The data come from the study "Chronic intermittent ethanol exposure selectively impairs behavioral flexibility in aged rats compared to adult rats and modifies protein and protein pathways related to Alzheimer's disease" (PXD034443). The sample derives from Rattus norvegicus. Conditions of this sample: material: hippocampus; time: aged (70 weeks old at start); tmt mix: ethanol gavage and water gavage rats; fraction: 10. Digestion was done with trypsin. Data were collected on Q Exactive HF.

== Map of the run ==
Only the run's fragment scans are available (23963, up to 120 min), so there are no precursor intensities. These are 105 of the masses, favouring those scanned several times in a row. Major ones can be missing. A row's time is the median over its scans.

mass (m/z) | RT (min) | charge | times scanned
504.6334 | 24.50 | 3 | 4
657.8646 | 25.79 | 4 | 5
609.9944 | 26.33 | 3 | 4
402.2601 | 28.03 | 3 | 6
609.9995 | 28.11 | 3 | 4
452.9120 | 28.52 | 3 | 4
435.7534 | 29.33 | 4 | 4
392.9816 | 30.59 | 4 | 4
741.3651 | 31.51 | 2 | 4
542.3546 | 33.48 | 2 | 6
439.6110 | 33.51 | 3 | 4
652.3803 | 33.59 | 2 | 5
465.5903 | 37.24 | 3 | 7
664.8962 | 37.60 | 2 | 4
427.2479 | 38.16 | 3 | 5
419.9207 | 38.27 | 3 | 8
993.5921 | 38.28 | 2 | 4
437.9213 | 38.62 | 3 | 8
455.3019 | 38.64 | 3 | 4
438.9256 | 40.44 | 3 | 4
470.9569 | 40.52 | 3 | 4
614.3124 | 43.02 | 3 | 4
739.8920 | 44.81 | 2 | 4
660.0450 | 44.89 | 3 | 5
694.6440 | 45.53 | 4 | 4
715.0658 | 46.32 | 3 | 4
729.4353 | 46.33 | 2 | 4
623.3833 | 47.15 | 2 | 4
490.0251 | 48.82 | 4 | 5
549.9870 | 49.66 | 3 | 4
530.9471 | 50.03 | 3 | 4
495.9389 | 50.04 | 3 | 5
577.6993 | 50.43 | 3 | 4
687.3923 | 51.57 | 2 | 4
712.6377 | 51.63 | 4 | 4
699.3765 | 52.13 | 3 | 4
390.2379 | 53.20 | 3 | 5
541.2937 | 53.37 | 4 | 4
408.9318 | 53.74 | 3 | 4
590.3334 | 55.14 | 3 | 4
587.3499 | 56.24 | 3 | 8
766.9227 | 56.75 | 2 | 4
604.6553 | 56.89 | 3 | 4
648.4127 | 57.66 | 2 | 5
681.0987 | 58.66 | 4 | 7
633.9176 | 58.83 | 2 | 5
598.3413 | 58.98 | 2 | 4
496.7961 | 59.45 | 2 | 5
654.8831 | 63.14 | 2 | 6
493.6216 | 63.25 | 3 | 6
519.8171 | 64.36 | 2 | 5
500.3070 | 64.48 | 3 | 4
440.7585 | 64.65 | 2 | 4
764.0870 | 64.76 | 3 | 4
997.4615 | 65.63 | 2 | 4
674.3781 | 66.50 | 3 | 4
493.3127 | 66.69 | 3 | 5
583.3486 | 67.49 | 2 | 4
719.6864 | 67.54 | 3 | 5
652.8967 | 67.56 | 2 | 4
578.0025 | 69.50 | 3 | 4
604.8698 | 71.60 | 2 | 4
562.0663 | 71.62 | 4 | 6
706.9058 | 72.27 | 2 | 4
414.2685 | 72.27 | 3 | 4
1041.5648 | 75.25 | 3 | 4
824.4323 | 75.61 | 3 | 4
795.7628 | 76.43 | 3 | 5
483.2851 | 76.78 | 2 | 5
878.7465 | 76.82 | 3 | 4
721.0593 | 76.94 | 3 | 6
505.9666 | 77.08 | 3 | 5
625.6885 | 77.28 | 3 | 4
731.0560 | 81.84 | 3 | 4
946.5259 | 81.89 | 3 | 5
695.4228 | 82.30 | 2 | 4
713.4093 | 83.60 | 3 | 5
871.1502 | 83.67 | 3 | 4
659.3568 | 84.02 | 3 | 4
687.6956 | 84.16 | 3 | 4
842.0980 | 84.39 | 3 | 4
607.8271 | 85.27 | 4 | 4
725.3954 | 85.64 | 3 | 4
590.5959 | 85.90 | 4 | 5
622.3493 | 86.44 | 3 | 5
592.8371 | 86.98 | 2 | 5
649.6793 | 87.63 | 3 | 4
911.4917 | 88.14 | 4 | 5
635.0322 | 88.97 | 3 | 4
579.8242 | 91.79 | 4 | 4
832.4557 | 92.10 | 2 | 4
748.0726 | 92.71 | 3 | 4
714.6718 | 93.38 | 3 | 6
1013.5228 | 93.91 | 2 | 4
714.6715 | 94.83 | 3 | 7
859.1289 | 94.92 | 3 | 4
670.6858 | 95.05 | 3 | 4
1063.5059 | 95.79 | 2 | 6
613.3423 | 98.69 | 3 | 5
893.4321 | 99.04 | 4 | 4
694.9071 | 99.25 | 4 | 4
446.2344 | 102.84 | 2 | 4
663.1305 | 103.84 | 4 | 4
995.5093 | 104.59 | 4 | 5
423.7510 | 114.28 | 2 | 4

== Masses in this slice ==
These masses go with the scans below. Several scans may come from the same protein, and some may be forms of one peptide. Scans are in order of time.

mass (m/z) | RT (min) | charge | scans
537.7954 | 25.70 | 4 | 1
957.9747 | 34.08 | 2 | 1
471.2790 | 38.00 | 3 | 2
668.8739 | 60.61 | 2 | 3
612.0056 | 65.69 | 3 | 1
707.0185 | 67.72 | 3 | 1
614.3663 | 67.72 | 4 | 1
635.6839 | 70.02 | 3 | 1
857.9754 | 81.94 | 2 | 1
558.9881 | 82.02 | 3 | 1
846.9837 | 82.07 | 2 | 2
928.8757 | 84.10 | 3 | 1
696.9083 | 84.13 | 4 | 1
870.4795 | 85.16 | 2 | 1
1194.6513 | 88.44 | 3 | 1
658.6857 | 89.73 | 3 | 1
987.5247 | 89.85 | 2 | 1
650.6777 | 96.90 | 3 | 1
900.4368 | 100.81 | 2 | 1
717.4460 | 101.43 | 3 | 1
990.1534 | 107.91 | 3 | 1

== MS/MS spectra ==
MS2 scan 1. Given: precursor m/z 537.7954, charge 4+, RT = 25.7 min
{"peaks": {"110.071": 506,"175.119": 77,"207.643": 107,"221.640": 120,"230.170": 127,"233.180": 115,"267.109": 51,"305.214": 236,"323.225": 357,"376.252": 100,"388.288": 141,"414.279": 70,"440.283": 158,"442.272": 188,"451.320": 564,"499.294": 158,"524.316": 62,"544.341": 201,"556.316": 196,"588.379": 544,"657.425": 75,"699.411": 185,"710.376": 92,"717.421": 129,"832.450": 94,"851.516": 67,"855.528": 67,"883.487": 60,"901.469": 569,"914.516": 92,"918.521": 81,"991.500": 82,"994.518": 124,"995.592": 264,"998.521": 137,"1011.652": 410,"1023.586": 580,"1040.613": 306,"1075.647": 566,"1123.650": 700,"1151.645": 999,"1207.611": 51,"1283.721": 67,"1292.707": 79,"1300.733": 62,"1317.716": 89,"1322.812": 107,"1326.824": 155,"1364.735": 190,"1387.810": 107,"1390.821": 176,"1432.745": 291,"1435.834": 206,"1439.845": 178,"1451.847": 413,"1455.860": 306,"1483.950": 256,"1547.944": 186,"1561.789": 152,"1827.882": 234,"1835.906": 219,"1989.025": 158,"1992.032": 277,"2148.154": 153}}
Assigned peaks: none
Suggested sequence: unidentified

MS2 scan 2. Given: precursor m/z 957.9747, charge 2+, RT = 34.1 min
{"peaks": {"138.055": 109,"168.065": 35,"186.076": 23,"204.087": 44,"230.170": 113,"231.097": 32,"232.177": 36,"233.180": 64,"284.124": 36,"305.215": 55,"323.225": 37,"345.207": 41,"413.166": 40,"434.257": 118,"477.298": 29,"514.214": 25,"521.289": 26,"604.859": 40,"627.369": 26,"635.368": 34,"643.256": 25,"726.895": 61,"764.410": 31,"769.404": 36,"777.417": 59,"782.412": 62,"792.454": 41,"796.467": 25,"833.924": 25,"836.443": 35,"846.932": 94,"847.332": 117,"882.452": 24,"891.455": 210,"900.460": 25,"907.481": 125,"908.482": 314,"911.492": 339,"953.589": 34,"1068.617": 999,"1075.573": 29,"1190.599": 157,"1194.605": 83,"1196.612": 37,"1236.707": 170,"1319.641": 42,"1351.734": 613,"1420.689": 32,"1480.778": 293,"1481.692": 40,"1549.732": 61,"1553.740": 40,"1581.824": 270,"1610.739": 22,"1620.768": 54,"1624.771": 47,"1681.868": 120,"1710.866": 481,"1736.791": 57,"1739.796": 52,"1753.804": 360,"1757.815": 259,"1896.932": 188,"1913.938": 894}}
Assigned peaks: y8+ (847.332), y11+ (1481.692), b1+ (434.257), b2+ (521.289), b3+ (953.589), b4+ (1068.617), b6+ (1236.707), b7+ (1351.734), b8+ (1480.778), b9+ (1581.824), b10+ (1710.866), b11++ (891.455), b9-H2O++ (782.412), b10-H2O++ (846.932), b11-H2O++ (882.452), internal ET (231.097), internal DPA (284.124), internal PADE (413.166), internal PADET (514.214), internal SK[+304.2071]D (635.368), internal PADETE (643.256), intact tag (305.215)
Suggested sequence: [+304.2071]-ESK[+304.2071]DPADETEAD - confident, 99%

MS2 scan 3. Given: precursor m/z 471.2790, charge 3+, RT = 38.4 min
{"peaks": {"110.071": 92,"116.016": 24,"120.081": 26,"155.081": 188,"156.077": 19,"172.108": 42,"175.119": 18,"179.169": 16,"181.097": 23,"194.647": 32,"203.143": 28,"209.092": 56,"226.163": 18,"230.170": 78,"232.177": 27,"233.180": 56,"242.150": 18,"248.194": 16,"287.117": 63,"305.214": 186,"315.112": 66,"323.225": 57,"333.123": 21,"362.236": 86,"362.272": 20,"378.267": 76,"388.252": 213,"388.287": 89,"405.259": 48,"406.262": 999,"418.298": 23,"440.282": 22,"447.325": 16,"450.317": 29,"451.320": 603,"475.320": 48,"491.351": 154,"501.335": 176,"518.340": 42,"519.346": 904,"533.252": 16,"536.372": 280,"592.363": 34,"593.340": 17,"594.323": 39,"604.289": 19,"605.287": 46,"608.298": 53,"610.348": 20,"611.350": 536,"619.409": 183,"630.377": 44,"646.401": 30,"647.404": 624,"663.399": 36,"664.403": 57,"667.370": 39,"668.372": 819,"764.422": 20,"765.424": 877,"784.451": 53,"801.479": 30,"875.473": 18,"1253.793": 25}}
Assigned peaks: y1+ (451.320), y1++ (226.163), y2+ (611.350), y3+ (668.372), y4+ (765.424), b1+ (406.262), b2+ (519.346), b3+ (647.404), b5+ (801.479), y2-H2O+ (593.340), y2-NH3+ (594.323), b2-H2O+ (501.335), b3-NH3+ (630.377), b5-NH3+ (784.451), a1+ (378.267), a2+ (491.351), a3+ (619.409), internal PG (155.081), internal LQ (242.150), internal PGC[+57.0215] (315.112), intact tag (305.214)
Suggested sequence: [+304.2071]-TLQPGC[+57.0215]K[+304.2071] - confident, 99%

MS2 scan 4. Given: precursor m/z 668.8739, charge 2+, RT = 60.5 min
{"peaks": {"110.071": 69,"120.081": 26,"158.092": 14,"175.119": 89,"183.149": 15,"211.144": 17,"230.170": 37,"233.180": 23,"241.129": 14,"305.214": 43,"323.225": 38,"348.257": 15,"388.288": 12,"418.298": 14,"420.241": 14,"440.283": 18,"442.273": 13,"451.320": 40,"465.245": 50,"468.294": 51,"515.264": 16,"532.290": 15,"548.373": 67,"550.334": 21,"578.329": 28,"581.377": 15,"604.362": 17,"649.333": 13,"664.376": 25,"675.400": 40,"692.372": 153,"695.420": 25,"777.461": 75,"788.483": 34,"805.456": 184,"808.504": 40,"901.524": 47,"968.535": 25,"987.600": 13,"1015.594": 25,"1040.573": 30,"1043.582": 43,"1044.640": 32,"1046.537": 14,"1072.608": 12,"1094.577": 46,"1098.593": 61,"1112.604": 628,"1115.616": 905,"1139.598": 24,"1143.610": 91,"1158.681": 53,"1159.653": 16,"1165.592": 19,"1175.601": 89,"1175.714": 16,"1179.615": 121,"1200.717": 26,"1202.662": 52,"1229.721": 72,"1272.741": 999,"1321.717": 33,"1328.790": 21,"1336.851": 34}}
Assigned peaks: y1+ (175.119), y4+ (532.290), b1+ (465.245), b2+ (578.329), b3+ (692.372), b4+ (805.456), b6+ (1015.594), y1-NH3+ (158.092), y4-CH4SO+ (468.294), y4-NH3+ (515.264), y5-CH4SO+ (581.377), y6-CH4SO+ (695.420), y7-CH4SO+ (808.504), a2+ (550.334), a3+ (664.376), a4+ (777.461), a6+ (987.600), intact tag (305.214)
Suggested sequence: [+304.2071]-C[+57.0215]INIPLM[+15.9949]R - probable, 85%; else none of these - unlikely, 15%

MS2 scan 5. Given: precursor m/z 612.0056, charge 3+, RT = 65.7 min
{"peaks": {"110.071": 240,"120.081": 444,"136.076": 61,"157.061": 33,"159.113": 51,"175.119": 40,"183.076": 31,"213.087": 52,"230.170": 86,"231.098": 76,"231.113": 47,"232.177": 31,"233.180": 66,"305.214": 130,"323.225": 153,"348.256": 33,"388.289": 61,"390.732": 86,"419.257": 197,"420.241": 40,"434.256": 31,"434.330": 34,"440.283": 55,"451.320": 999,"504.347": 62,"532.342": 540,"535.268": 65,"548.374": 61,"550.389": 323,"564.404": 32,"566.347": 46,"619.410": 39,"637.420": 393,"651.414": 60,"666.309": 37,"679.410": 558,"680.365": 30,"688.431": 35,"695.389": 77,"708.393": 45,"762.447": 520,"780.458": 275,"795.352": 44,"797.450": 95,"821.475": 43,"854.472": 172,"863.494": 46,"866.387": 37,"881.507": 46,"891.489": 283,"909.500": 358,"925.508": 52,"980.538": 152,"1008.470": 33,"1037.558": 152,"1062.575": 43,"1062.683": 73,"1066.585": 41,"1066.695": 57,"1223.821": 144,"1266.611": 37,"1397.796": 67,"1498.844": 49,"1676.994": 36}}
Assigned peaks: y1+ (451.320), y2+ (550.389), y3+ (637.420), y4+ (797.450), y5+ (854.472), y6+ (925.508), b1+ (419.257), b2+ (532.342), b3+ (679.410), b4+ (780.458), b5+ (909.500), b6+ (980.538), b7+ (1037.558), y3-H2O+ (619.410), b4-H2O+ (762.447), b5-H2O+ (891.489), b9-H2O+ (1266.611), a2+ (504.347), a3+ (651.414), a5+ (881.507), internal TE-H2O (213.087), internal TE (231.098), immonium F (120.081), intact tag (305.214)
Suggested sequence: [+304.2071]-NLFTEAGC[+57.0215]SVK[+304.2071] - confident, 99%

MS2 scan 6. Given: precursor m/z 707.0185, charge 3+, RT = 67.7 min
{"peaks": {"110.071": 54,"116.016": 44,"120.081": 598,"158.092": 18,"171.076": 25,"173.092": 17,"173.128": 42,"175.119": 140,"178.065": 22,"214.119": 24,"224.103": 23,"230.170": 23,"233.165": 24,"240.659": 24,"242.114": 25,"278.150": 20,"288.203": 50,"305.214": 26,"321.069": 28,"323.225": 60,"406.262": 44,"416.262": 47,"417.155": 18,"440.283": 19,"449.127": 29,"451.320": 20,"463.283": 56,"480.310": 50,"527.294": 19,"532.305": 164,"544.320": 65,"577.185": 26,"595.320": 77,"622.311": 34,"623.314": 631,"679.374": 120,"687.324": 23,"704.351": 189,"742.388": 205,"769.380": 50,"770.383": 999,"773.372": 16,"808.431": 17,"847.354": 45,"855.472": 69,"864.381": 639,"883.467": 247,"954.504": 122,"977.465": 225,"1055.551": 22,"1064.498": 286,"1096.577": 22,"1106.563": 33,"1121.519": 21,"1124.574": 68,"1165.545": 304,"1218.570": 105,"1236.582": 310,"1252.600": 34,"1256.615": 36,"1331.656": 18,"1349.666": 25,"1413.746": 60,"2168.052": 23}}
Assigned peaks: y1+ (175.119), y2+ (288.203), y3+ (416.262), y4+ (544.320), y5+ (704.351), y6+ (864.381), y7+ (977.465), y8+ (1064.498), y9+ (1165.545), y10+ (1236.582), y11+ (1349.666), b1+ (406.262), b2+ (463.283), b3+ (623.314), b4+ (770.383), b5+ (883.467), b6+ (954.504), b7+ (1055.551), y1-NH3+ (158.092), y4-NH3+ (527.294), y5-NH3+ (687.324), y6-NH3+ (847.354), y10-H2O+ (1218.570), y11-H2O+ (1331.656), b8-H2O+ (1124.574), a3+ (595.320), a4+ (742.388), a5+ (855.472), internal AT (173.092), internal C[+57.0215]C[+57.0215] (321.069), internal C[+57.0215]QQ (417.155), internal C[+57.0215]C[+57.0215]Q (449.127), internal C[+57.0215]C[+57.0215]QQ (577.185), immonium F (120.081), intact tag (305.214)
Suggested sequence: [+304.2071]-TGC[+57.0215]FIATSIC[+57.0215]C[+57.0215]QQLR - confident, 99%

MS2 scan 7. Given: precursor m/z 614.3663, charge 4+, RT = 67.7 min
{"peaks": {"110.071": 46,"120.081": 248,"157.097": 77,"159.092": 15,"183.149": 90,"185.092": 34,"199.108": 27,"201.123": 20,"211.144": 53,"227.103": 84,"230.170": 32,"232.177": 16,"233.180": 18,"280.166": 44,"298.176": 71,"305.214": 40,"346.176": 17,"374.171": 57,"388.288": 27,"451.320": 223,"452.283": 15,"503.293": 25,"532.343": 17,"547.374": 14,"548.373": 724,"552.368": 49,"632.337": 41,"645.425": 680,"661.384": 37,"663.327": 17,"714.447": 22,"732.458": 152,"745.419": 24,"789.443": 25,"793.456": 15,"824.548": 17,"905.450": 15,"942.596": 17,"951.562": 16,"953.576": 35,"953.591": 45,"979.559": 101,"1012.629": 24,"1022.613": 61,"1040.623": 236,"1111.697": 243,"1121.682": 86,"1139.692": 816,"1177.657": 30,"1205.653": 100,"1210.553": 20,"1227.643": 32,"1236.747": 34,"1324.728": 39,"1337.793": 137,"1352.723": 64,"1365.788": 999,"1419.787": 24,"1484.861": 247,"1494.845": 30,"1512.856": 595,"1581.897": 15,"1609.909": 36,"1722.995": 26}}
Assigned peaks: y1+ (451.320), y2+ (548.373), y3+ (645.425), y4+ (732.458), y6+ (942.596), b2+ (824.548), b3+ (953.591), b4+ (1040.623), b5+ (1139.692), b6+ (1236.747), b7+ (1365.788), b8+ (1512.856), b9+ (1609.909), b10+ (1722.995), y4-H2O+ (714.447), b4-H2O+ (1022.613), b5-H2O+ (1121.682), b8-H2O+ (1494.845), a4+ (1012.629), a5+ (1111.697), a7+ (1337.793), a8+ (1484.861), internal SP-CO (157.097), internal PL-CO (183.149), internal SP (185.092), internal PE-CO (199.108), internal LS (201.123), internal PL (211.144), internal PE (227.103), internal PLS-H2O (280.166), internal PLS (298.176), internal PEF (374.171), immonium F (120.081), intact tag (305.214)
Suggested sequence: [+304.2071]-SK[+304.2071]ESVPEFPLSPPK[+304.2071] - confident, 99%

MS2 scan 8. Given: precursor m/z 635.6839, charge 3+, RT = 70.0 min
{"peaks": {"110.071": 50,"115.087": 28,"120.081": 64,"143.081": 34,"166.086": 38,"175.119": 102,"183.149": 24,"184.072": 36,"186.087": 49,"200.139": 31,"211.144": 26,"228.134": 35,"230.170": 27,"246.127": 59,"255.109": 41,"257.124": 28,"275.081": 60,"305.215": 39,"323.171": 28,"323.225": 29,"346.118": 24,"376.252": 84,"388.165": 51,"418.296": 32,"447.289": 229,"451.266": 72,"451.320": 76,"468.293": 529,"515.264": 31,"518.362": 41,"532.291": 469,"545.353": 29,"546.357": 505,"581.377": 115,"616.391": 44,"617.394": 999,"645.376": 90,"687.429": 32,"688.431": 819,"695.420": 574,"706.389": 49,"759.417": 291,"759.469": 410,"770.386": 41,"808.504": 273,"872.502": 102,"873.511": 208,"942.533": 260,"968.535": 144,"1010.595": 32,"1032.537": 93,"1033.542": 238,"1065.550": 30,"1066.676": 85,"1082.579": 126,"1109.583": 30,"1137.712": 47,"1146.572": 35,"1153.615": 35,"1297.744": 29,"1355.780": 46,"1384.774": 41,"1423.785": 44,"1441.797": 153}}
Compared with scan 4, this peptide measures about 568.30 Da heavier. Shared peaks include scan 4's y1+ and y4+. Shifted by that mass: scan 4's b1+ to 1033.542 (b8+ here).
Assigned peaks: y1+ (175.119), y4+ (532.291), y5+ (645.376), y6+ (759.417), y7+ (872.502), y8+ (1032.537), y9+ (1146.572), b1+ (376.252), b2+ (447.289), b3+ (546.357), b4+ (617.394), b5+ (688.431), b6+ (759.469), b7+ (873.511), b8+ (1033.542), y4-CH4SO+ (468.293), y4-NH3+ (515.264), y5-CH4SO+ (581.377), y6-CH4SO+ (695.420), y7-CH4SO+ (808.504), y8-CH4SO+ (968.535), y9-CH4SO+ (1082.579), y10-CH4SO+ (1153.615), a3+ (518.362), internal AA-CO (115.087), internal AA (143.081), internal IP-CO (183.149), internal AN (186.087), internal IN-CO (200.139), internal IP (211.144), internal IN (228.134), internal AAN (257.124), internal NC[+57.0215] (275.081), internal ANC[+57.0215] (346.118), internal NC[+57.0215]I (388.165), intact tag (305.215)
Suggested sequence: [+304.2071]-AAVAAANC[+57.0215]INIPLM[+15.9949]R - probable, 95%

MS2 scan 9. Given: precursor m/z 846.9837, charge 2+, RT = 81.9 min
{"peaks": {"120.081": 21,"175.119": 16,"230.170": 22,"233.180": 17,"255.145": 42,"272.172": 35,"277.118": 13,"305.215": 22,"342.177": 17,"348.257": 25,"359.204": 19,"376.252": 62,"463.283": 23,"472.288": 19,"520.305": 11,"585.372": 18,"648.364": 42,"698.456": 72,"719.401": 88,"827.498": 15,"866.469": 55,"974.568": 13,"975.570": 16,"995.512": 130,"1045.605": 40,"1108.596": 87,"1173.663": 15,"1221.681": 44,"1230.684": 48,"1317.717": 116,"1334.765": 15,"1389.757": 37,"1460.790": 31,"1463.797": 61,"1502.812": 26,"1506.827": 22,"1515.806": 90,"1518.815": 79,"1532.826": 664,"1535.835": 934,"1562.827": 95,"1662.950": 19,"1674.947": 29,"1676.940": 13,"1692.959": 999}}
Assigned peaks: y1+ (175.119), y2+ (272.172), y3+ (359.204), y4+ (472.288), y5+ (585.372), y6+ (698.456), y7+ (827.498), y8+ (974.568), y9+ (1045.605), y10+ (1173.663), y11+ (1230.684), y12+ (1317.717), b1+ (376.252), b2+ (463.283), b3+ (520.305), b4+ (648.364), b5+ (719.401), b6+ (866.469), b7+ (995.512), b8+ (1108.596), b9+ (1221.681), b10+ (1334.765), y2-NH3+ (255.145), y3-NH3+ (342.177), a1+ (348.257), precursor+ (1692.959), immonium F (120.081), intact tag (305.215)
Suggested sequence: [+304.2071]-ASGQAFELILSPR - confident, 99%

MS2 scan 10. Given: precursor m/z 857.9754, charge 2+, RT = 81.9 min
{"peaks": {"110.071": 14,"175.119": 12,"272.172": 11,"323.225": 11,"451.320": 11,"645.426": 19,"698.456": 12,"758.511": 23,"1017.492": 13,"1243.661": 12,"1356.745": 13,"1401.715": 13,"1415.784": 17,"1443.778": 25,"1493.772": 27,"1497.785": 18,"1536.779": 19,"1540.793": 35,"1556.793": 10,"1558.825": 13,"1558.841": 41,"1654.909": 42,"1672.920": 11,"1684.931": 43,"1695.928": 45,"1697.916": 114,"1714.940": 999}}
Assigned peaks: y1+ (175.119), y2+ (272.172), y6+ (698.456), b7+ (1017.492), b9+ (1243.661), b10+ (1356.745), b11+ (1443.778), a11+ (1415.784), precursor+ (1714.940)
Suggested sequence: [+304.2071]-ASGQAFELILSPR with a sodium ion in place of a proton (+21.982 Da) (unlocalised) - possible, 40%; else none of these - possible, 60%

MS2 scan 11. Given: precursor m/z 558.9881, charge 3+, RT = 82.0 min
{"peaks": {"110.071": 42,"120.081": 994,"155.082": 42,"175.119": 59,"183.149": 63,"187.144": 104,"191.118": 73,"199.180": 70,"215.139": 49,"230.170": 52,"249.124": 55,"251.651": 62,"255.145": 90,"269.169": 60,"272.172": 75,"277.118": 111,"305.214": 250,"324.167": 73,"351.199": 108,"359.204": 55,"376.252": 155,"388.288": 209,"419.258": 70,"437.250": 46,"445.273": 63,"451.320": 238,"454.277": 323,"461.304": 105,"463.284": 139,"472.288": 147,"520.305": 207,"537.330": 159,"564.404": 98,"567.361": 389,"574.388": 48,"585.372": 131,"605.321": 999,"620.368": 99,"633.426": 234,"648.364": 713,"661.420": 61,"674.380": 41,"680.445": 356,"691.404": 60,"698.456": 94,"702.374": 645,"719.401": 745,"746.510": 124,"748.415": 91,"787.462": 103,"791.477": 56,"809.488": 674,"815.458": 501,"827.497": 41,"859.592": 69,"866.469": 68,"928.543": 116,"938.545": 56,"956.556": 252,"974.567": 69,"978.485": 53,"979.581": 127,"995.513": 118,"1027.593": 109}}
Assigned peaks: none
Suggested sequence: no reliable match

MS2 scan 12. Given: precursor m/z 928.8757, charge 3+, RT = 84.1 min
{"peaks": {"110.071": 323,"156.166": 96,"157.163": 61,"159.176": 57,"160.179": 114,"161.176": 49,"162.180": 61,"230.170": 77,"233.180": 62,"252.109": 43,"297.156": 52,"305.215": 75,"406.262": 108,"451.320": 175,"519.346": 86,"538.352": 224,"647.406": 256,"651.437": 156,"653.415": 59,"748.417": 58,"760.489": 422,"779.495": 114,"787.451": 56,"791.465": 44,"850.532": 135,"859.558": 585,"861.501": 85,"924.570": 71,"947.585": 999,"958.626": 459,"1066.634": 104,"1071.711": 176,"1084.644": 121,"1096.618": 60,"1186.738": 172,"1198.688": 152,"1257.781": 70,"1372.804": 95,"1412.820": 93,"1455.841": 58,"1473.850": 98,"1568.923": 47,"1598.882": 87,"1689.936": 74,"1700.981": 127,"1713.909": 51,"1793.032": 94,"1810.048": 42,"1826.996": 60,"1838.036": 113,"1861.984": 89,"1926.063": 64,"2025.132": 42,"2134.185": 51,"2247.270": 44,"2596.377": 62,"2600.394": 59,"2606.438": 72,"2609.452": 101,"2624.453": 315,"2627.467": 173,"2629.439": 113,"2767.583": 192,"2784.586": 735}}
Assigned peaks: y1+ (451.320), y2+ (538.352), y3+ (651.437), y4+ (779.495), y5+ (850.532), y6+ (947.585), y7+ (1084.644), y8+ (1198.688), y10+ (1412.820), y12+ (1598.882), y13+ (1713.909), y14+ (1826.996), y15+ (1926.063), y16+ (2025.132), b1+ (406.262), b2+ (519.346), b3+ (647.406), b4+ (760.489), b5+ (859.558), b6+ (958.626), b7+ (1071.711), b8+ (1186.738), b9+ (1257.781), b10+ (1372.804), b11+ (1473.850), b13+ (1700.981), b14+ (1838.036), b17+ (2134.185), b18+ (2247.270), y7-H2O+ (1066.634), b11-H2O+ (1455.841), b12-H2O+ (1568.923), a14+ (1810.048), internal NH (252.109), internal PAQ (297.156), immonium H (110.071), intact tag (305.215)
Suggested sequence: [+304.2071]-TLQLVVLDADTINHPAQLSK[+304.2071] - confident, 99%

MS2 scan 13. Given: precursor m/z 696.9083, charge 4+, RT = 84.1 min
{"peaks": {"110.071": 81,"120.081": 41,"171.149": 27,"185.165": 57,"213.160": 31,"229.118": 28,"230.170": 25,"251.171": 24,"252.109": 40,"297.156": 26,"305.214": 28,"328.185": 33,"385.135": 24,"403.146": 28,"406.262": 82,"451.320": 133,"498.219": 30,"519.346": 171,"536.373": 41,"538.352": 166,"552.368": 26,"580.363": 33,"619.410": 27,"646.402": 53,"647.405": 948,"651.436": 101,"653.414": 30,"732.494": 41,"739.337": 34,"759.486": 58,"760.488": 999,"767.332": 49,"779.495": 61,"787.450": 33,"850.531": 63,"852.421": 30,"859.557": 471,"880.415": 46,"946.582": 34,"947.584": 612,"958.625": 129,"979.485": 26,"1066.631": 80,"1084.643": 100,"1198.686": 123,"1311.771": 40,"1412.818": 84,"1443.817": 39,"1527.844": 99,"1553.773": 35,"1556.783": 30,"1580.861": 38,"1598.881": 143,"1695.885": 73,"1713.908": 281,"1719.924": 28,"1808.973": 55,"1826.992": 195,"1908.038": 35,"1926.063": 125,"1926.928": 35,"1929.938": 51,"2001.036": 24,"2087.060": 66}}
The same neutral mass as scan 12, in a different charge state and at about the same time. Recurring here: scan 12's y6+, y7+, y8+, y10+, y12+, y13+, y14+ and y15+.
Assigned peaks: y1+ (451.320), y2+ (538.352), y3+ (651.436), y4+ (779.495), y5+ (850.531), y6+ (947.584), y7+ (1084.643), y8+ (1198.686), y9+ (1311.771), y10+ (1412.818), y11+ (1527.844), y12+ (1598.881), y13+ (1713.908), y14+ (1826.992), y15+ (1926.063), b1+ (406.262), b2+ (519.346), b3+ (647.405), b4+ (760.488), b5+ (859.557), b6+ (958.625), y7-H2O+ (1066.631), y12-H2O+ (1580.861), y13-H2O+ (1695.885), y14-H2O+ (1808.973), y15-H2O+ (1908.038), a3+ (619.410), a4+ (732.494), internal LV-CO (185.165), internal LV (213.160), internal LD (229.118), internal NH (252.109), internal PAQ (297.156), internal VLD (328.185), internal DADT (403.146), immonium H (110.071), intact tag (305.214)
Suggested sequence: [+304.2071]-TLQLVVLDADTINHPAQLSK[+304.2071] - confident, 99%

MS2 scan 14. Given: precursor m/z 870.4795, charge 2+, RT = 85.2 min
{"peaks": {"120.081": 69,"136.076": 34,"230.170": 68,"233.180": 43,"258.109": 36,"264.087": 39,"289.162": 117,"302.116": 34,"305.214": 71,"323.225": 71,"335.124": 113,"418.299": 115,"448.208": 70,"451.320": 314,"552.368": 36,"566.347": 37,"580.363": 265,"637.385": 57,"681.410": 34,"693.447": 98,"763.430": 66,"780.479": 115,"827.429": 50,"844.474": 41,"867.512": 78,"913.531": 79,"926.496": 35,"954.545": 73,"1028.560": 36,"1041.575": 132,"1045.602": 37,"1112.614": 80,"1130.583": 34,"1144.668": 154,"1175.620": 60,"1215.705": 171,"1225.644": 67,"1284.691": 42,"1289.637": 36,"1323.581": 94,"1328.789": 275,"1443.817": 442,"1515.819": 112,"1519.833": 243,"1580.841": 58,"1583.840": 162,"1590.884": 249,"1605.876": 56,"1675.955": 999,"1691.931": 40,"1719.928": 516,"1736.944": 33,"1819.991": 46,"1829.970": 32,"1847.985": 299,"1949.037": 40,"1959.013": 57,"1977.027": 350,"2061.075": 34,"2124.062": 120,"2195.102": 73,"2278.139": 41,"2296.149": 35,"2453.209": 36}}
Assigned peaks: y1+ (451.320), y2+ (566.347), y3+ (637.385), y5+ (913.531), y6+ (1028.560), y7+ (1175.620), b4+ (827.429), b8+ (1289.637), b4-CH4SO+ (763.430), b5-CH4SO+ (926.496), b8-CH4SO+ (1225.644), immonium F (120.081), immonium Y (136.076), intact tag (305.214)
Suggested sequence: [+304.2071]-M[+15.9949]LFDYLADK[+304.2071] - probable, 90%

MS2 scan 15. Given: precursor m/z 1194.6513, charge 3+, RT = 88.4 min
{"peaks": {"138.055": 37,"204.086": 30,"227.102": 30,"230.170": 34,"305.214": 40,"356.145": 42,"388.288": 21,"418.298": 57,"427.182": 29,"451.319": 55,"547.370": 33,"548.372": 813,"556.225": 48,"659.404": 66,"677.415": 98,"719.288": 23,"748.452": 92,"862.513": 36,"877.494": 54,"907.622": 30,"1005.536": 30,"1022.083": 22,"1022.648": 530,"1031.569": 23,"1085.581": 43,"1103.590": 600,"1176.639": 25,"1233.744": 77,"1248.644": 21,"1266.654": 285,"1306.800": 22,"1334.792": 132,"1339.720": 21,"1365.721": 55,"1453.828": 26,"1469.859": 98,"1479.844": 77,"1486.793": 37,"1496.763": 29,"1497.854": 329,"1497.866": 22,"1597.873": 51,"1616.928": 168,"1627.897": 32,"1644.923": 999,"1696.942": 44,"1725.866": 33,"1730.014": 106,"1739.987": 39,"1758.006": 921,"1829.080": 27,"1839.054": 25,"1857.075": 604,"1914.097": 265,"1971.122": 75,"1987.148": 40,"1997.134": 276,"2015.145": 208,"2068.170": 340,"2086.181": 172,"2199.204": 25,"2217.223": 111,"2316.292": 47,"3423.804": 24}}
Assigned peaks: y1+ (451.319), y2+ (548.372), y3+ (677.415), y4+ (748.452), y5+ (877.494), y7+ (1103.590), y8+ (1266.654), y9+ (1365.721), y10+ (1496.763), y13+ (1725.866), b1+ (418.298), b3+ (907.622), b4+ (1022.648), b6+ (1233.744), b7+ (1334.792), b8+ (1497.854), b9+ (1644.923), b10+ (1758.006), b11+ (1857.075), b12+ (1914.097), b13+ (2015.145), b14+ (2086.181), b15+ (2217.223), b16+ (2316.292), y3-H2O+ (659.404), y7-H2O+ (1085.581), y8-H2O+ (1248.644), b8-H2O+ (1479.844), b9-NH3+ (1627.897), b10-H2O+ (1739.987), b11-H2O+ (1839.054), b13-H2O+ (1997.134), b14-H2O+ (2068.170), b15-H2O+ (2199.204), a7+ (1306.800), a8+ (1469.859), a9+ (1616.928), a10+ (1730.014), a11+ (1829.080), a13+ (1987.148), internal PE (227.102), internal PEE (356.145), internal PEEA (427.182), internal PEEAE (556.225), intact tag (305.214)
Suggested sequence: [+304.2071]-LGK[+304.2071]DPNTYFIVGTAMVYPEEAEPK[+304.2071] - confident, 99%

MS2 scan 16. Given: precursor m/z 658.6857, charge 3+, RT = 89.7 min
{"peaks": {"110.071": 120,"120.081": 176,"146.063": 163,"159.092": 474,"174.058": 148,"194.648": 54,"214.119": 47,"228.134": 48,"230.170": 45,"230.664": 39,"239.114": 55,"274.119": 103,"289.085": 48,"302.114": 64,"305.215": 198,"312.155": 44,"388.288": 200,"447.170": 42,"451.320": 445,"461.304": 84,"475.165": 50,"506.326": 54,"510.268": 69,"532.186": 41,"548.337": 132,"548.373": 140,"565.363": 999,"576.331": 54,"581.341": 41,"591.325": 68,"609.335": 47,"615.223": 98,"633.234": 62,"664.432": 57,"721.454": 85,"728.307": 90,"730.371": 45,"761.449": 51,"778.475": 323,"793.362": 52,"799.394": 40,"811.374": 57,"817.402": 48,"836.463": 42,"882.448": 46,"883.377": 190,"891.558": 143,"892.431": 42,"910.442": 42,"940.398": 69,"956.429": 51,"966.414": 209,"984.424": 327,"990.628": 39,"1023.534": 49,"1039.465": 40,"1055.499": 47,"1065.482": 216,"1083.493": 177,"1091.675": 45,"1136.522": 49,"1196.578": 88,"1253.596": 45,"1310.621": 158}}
Assigned peaks: y1+ (451.320), y2+ (565.363), y3+ (664.432), y4+ (721.454), y5+ (778.475), y6+ (891.558), y7+ (990.628), y8+ (1091.675), b1+ (174.058), b2+ (289.085), b3+ (475.165), b4+ (532.186), b5+ (633.234), b7+ (883.377), b8+ (984.424), b9+ (1083.493), b10+ (1196.578), b11+ (1253.596), b12+ (1310.621), y2-NH3+ (548.337), y5-NH3+ (761.449), b5-H2O+ (615.223), b6-H2O+ (728.307), b8-H2O+ (966.414), b9-H2O+ (1065.482), a1+ (146.063), a3+ (447.170), a8+ (956.429), a9+ (1055.499), internal VN (214.119), internal IGG (228.134), internal HT (239.114), internal DW-CO (274.119), internal DW (302.114), immonium H (110.071), immonium W (159.092), intact tag (305.215)
Suggested sequence: [+42.0106]-MDWGTLHTVIGGVNK[+304.2071] - confident, 99%

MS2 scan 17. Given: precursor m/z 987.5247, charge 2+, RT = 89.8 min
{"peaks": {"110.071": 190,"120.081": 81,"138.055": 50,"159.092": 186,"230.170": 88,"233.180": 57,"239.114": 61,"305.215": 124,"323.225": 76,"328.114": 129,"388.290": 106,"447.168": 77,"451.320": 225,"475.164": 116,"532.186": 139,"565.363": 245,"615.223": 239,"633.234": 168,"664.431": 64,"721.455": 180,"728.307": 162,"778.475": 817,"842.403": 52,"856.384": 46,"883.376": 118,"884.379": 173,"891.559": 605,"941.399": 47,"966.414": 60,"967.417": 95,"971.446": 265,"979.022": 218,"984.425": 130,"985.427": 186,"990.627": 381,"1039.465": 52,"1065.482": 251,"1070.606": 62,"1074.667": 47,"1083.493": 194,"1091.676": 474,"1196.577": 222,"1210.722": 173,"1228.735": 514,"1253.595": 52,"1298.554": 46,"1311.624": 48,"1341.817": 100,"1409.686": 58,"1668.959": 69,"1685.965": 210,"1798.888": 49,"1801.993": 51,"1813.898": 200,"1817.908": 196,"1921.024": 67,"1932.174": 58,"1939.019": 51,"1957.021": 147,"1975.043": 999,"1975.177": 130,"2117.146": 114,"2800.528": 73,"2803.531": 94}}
The same neutral mass as scan 16, at another charge and at about the same time. The peaks in common include scan 16's y1+, y2+, y3+, y4+, y5+, y6+, y7+ and y8+.
Assigned peaks: y1+ (451.320), y2+ (565.363), y3+ (664.431), y4+ (721.455), y5+ (778.475), y6+ (891.559), y7+ (990.627), y8+ (1091.676), y9+ (1228.735), y10+ (1341.817), y13+ (1685.965), b3+ (475.164), b4+ (532.186), b5+ (633.234), b7+ (883.376), b8+ (984.425), b9+ (1083.493), b10+ (1196.577), b11+ (1253.595), b13+ (1409.686), y9-H2O+ (1210.722), b5-H2O+ (615.223), b6-H2O+ (728.307), b8-H2O+ (966.414), b9-H2O+ (1065.482), a3+ (447.168), internal HT (239.114), immonium H (110.071), immonium W (159.092), intact tag (305.215)
Suggested sequence: [+42.0106]-MDWGTLHTVIGGVNK[+304.2071] - confident, 99%

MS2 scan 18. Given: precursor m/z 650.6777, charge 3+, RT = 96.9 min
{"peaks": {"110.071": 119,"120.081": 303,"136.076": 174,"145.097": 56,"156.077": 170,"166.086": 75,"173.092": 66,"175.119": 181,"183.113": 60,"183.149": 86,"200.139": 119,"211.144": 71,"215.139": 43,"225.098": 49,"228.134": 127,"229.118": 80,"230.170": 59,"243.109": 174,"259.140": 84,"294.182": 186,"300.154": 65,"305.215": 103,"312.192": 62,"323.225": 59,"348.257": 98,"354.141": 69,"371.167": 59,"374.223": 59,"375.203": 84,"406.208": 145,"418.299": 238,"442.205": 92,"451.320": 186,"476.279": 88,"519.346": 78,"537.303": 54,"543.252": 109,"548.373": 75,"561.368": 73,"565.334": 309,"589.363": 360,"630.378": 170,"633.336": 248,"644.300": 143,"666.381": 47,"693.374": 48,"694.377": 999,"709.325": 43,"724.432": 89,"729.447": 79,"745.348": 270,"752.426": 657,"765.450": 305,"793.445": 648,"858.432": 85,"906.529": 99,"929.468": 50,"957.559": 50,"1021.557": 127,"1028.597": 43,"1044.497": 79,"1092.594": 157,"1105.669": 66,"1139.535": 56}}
Assigned peaks: y1+ (156.077), y2+ (243.109), y3+ (371.167), y4+ (442.205), y5+ (543.252), y6+ (644.300), y7+ (745.348), y8+ (858.432), y9+ (929.468), y10+ (1044.497), b1+ (418.299), b2+ (565.334), b3+ (694.377), b4+ (793.445), b5+ (906.529), b6+ (1021.557), b7+ (1092.594), y2-H2O+ (225.098), y3-NH3+ (354.141), b3-CH4SO+ (630.378), b4-CH4SO+ (729.447), b6-CH4SO+ (957.559), b7-CH4SO+ (1028.597), a3+ (666.381), a4+ (765.450), internal TA-CO (145.097), internal TA (173.092), internal IT (215.139), internal EV (229.118), internal IDA (300.154), immonium H (110.071), intact tag (305.215)
Suggested sequence: [+304.2071]-IM[+15.9949]EVIDAITTTAQSH - confident, 99%

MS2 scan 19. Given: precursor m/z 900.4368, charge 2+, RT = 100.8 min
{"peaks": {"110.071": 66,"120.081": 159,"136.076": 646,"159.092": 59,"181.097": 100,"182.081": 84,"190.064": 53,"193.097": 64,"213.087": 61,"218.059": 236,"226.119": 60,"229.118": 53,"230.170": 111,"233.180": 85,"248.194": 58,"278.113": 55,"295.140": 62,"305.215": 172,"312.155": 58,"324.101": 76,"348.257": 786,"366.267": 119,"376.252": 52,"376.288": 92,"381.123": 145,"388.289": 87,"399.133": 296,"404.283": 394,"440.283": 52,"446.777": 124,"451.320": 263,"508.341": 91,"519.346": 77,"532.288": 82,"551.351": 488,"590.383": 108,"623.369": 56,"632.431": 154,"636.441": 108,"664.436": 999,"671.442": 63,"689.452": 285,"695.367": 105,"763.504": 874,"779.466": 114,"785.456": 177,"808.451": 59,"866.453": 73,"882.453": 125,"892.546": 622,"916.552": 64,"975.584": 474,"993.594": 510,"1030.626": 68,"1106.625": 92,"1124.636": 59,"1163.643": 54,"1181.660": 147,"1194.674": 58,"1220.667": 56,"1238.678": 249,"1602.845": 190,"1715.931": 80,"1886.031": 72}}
Assigned peaks: y1+ (182.081), y3+ (399.133), b1+ (404.283), b2+ (551.351), b3+ (664.436), b4+ (763.504), b5+ (892.546), b6+ (993.594), b7+ (1124.636), b8+ (1181.660), b9+ (1238.678), y3-H2O+ (381.123), b6-H2O+ (975.584), b7-H2O+ (1106.625), b8-H2O+ (1163.643), b9-H2O+ (1220.667), a1+ (376.288), a3+ (636.441), internal C[+57.0215]G-CO (190.064), internal C[+57.0215]G (218.059), internal VE (229.118), internal GGY (278.113), internal YC[+57.0215] (324.101), immonium F (120.081), immonium Y (136.076), intact tag (305.215)
Suggested sequence: [+304.2071]-VFIVETMGGYC[+57.0215]GY - confident, 99%

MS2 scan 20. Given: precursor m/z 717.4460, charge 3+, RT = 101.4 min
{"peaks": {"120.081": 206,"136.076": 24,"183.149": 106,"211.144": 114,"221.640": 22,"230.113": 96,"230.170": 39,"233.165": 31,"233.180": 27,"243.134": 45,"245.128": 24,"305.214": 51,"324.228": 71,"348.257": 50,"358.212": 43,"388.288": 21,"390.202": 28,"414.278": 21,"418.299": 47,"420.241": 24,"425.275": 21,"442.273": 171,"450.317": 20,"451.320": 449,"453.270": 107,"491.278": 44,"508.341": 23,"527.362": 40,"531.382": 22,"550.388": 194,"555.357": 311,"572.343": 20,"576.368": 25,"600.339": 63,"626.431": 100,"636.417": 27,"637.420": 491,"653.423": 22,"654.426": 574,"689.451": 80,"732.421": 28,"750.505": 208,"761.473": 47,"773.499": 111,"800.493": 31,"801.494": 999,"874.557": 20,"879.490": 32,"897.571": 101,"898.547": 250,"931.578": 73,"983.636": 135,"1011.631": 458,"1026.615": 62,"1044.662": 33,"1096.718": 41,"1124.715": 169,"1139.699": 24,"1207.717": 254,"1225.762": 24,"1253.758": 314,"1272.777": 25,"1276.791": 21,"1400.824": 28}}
Assigned peaks: y1+ (451.320), y2+ (550.388), y3+ (637.420), y4+ (750.505), y5+ (897.571), y6+ (1026.615), y7+ (1139.699), b1+ (442.273), b1++ (221.640), b2+ (555.357), b3+ (654.426), b4+ (801.494), b5+ (898.547), b6+ (1011.631), b7+ (1124.715), b8+ (1253.758), b9+ (1400.824), b3-H2O+ (636.417), a1+ (414.278), a2+ (527.362), a3+ (626.431), a4+ (773.499), a6+ (983.636), a7+ (1096.718), a8+ (1225.762), internal PL-CO (183.149), internal PL (211.144), internal LE (243.134), internal FP (245.128), internal PLL (324.228), internal FPL (358.212), internal LEF (390.202), internal PLLE (453.270), internal PLLEF (600.339), immonium F (120.081), intact tag (305.214)
Suggested sequence: [+304.2071]-HLVFPLLEFLSVK[+304.2071] - confident, 99%

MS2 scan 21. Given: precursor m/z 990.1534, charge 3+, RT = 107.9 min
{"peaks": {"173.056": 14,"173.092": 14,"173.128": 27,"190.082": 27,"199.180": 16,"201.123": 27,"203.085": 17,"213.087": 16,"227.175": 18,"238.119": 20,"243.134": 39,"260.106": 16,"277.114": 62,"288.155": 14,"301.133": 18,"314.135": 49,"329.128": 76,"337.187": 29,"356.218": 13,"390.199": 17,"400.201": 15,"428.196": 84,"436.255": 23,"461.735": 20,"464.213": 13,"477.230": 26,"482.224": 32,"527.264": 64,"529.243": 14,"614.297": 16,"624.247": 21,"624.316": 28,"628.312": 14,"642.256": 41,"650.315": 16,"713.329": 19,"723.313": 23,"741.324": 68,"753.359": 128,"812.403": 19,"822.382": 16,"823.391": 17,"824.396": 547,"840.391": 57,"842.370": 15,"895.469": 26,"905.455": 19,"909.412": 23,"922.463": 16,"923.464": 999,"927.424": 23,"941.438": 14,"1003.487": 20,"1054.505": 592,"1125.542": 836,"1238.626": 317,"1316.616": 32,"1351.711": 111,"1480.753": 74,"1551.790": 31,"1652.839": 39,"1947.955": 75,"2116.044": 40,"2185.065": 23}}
Assigned peaks: y2+ (190.082), y3+ (277.114), y4+ (390.199), y5+ (477.230), y10+ (1003.487), y13+ (1316.616), b1+ (436.255), b3+ (624.316), b4+ (753.359), b5+ (824.396), b6+ (923.464), b7+ (1054.505), b8+ (1125.542), b9+ (1238.626), b10+ (1351.711), b11+ (1480.753), b12+ (1551.790), b13+ (1652.839), y2-NH3+ (173.056), b6-H2O+ (905.455), b16-H2O+ (1947.955), b18-H2O+ (2116.044), a6+ (895.469), internal AT (173.092), internal SL-CO (173.128), internal LL-CO (199.180), internal SL (201.123), internal MA (203.085), internal PD (213.087), internal LL (227.175), internal LE (243.134), internal C[+57.0215]V (260.106), internal SLS (288.155), internal TPD (314.135), internal PAC[+57.0215] (329.128), internal LLE (356.218), internal PAC[+57.0215]V (428.196), internal PDTPA (482.224), internal PAC[+57.0215]VV (527.264), internal PAC[+57.0215]VVS (614.297), internal PDTPAC[+57.0215] (642.256)
Suggested sequence: [+304.2071]-MGMEAVMALLEATPDTPAC[+57.0215]VVSLSGN - confident, 99%

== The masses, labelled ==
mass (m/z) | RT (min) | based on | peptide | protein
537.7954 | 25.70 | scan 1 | no label | -
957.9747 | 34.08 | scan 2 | [+304.2071]-ESK[+304.2071]DPADETEAD | Stmn1
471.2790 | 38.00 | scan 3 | [+304.2071]-TLQPGC[+57.0215]K[+304.2071] | Gjb6
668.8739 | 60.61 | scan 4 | [+304.2071]-C[+57.0215]INIPLM[+15.9949]R | Sfxn3 (or a close relative)
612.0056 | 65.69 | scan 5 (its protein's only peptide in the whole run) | [+304.2071]-NLFTEAGC[+57.0215]SVK[+304.2071] | Ptbp3 (rests on one peptide)
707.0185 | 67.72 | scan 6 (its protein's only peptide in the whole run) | [+304.2071]-TGC[+57.0215]FIATSIC[+57.0215]C[+57.0215]QQLR | Ptpn5 (rests on one peptide)
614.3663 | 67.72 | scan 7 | [+304.2071]-SK[+304.2071]ESVPEFPLSPPK[+304.2071] | Stmn1
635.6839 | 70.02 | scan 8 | [+304.2071]-AAVAAANC[+57.0215]INIPLM[+15.9949]R | Sfxn3 (or a close relative)
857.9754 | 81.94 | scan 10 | [+304.2071]-ASGQAFELILSPR and a sodium ion in place of a proton (+21.982 Da), position not fixed by the fragments (only a guess) | Stmn1, if the peptide is right
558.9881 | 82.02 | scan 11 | no label | -
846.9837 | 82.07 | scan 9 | [+304.2071]-ASGQAFELILSPR | Stmn1
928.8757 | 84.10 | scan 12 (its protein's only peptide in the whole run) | [+304.2071]-TLQLVVLDADTINHPAQLSK[+304.2071] | Cacnb2 (rests on one peptide)
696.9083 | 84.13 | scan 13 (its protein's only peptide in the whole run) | [+304.2071]-TLQLVVLDADTINHPAQLSK[+304.2071] | Cacnb2 (rests on one peptide)
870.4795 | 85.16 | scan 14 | [+304.2071]-M[+15.9949]LFDYLADK[+304.2071] | Eif3e
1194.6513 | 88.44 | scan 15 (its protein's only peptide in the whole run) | [+304.2071]-LGK[+304.2071]DPNTYFIVGTAMVYPEEAEPK[+304.2071] | Ddb1 (rests on one peptide)
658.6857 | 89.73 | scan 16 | [+42.0106]-MDWGTLHTVIGGVNK[+304.2071] | Gjb6
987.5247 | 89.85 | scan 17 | [+42.0106]-MDWGTLHTVIGGVNK[+304.2071] | Gjb6
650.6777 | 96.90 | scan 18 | [+304.2071]-IM[+15.9949]EVIDAITTTAQSH | Pfkl
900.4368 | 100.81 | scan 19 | [+304.2071]-VFIVETMGGYC[+57.0215]GY | Pfkl
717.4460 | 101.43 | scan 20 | [+304.2071]-HLVFPLLEFLSVK[+304.2071] | Eif3e
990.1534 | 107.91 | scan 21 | [+304.2071]-MGMEAVMALLEATPDTPAC[+57.0215]VVSLSGN | Pfkl

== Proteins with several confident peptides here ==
- Scans 2, 7 and 9: 3 peptides of Stathmin (Stmn1, P13668). These scans cover residues 15-41 and 138-149 of its 149 residues. Scan 10 may belong here too.
- Scans 3, 16 and 17: 2 peptides of Gap junction protein (Gjb6, A6KHB2). These scans cover residues 1-15 and 55-61 of its 261 residues.
- Scans 4 and 8: 2 peptides of Sideroflexin-3 (Sfxn3, Q9JHY2). These scans cover residues 182-196 of its 321 residues. Each could also come from a close relative.
- Scans 14 and 20: 2 peptides of Eukaryotic translation initiation factor 3 subunit E (Eif3e, Q641X8). These scans cover residues 17-29 and 112-120 of its 445 residues.
- Scans 18, 19 and 21: 3 peptides of ATP-dependent 6-phosphofructokinase, liver type (Pfkl, P30835). These scans cover residues 185-199, 316-341 and 566-578 of its 780 residues.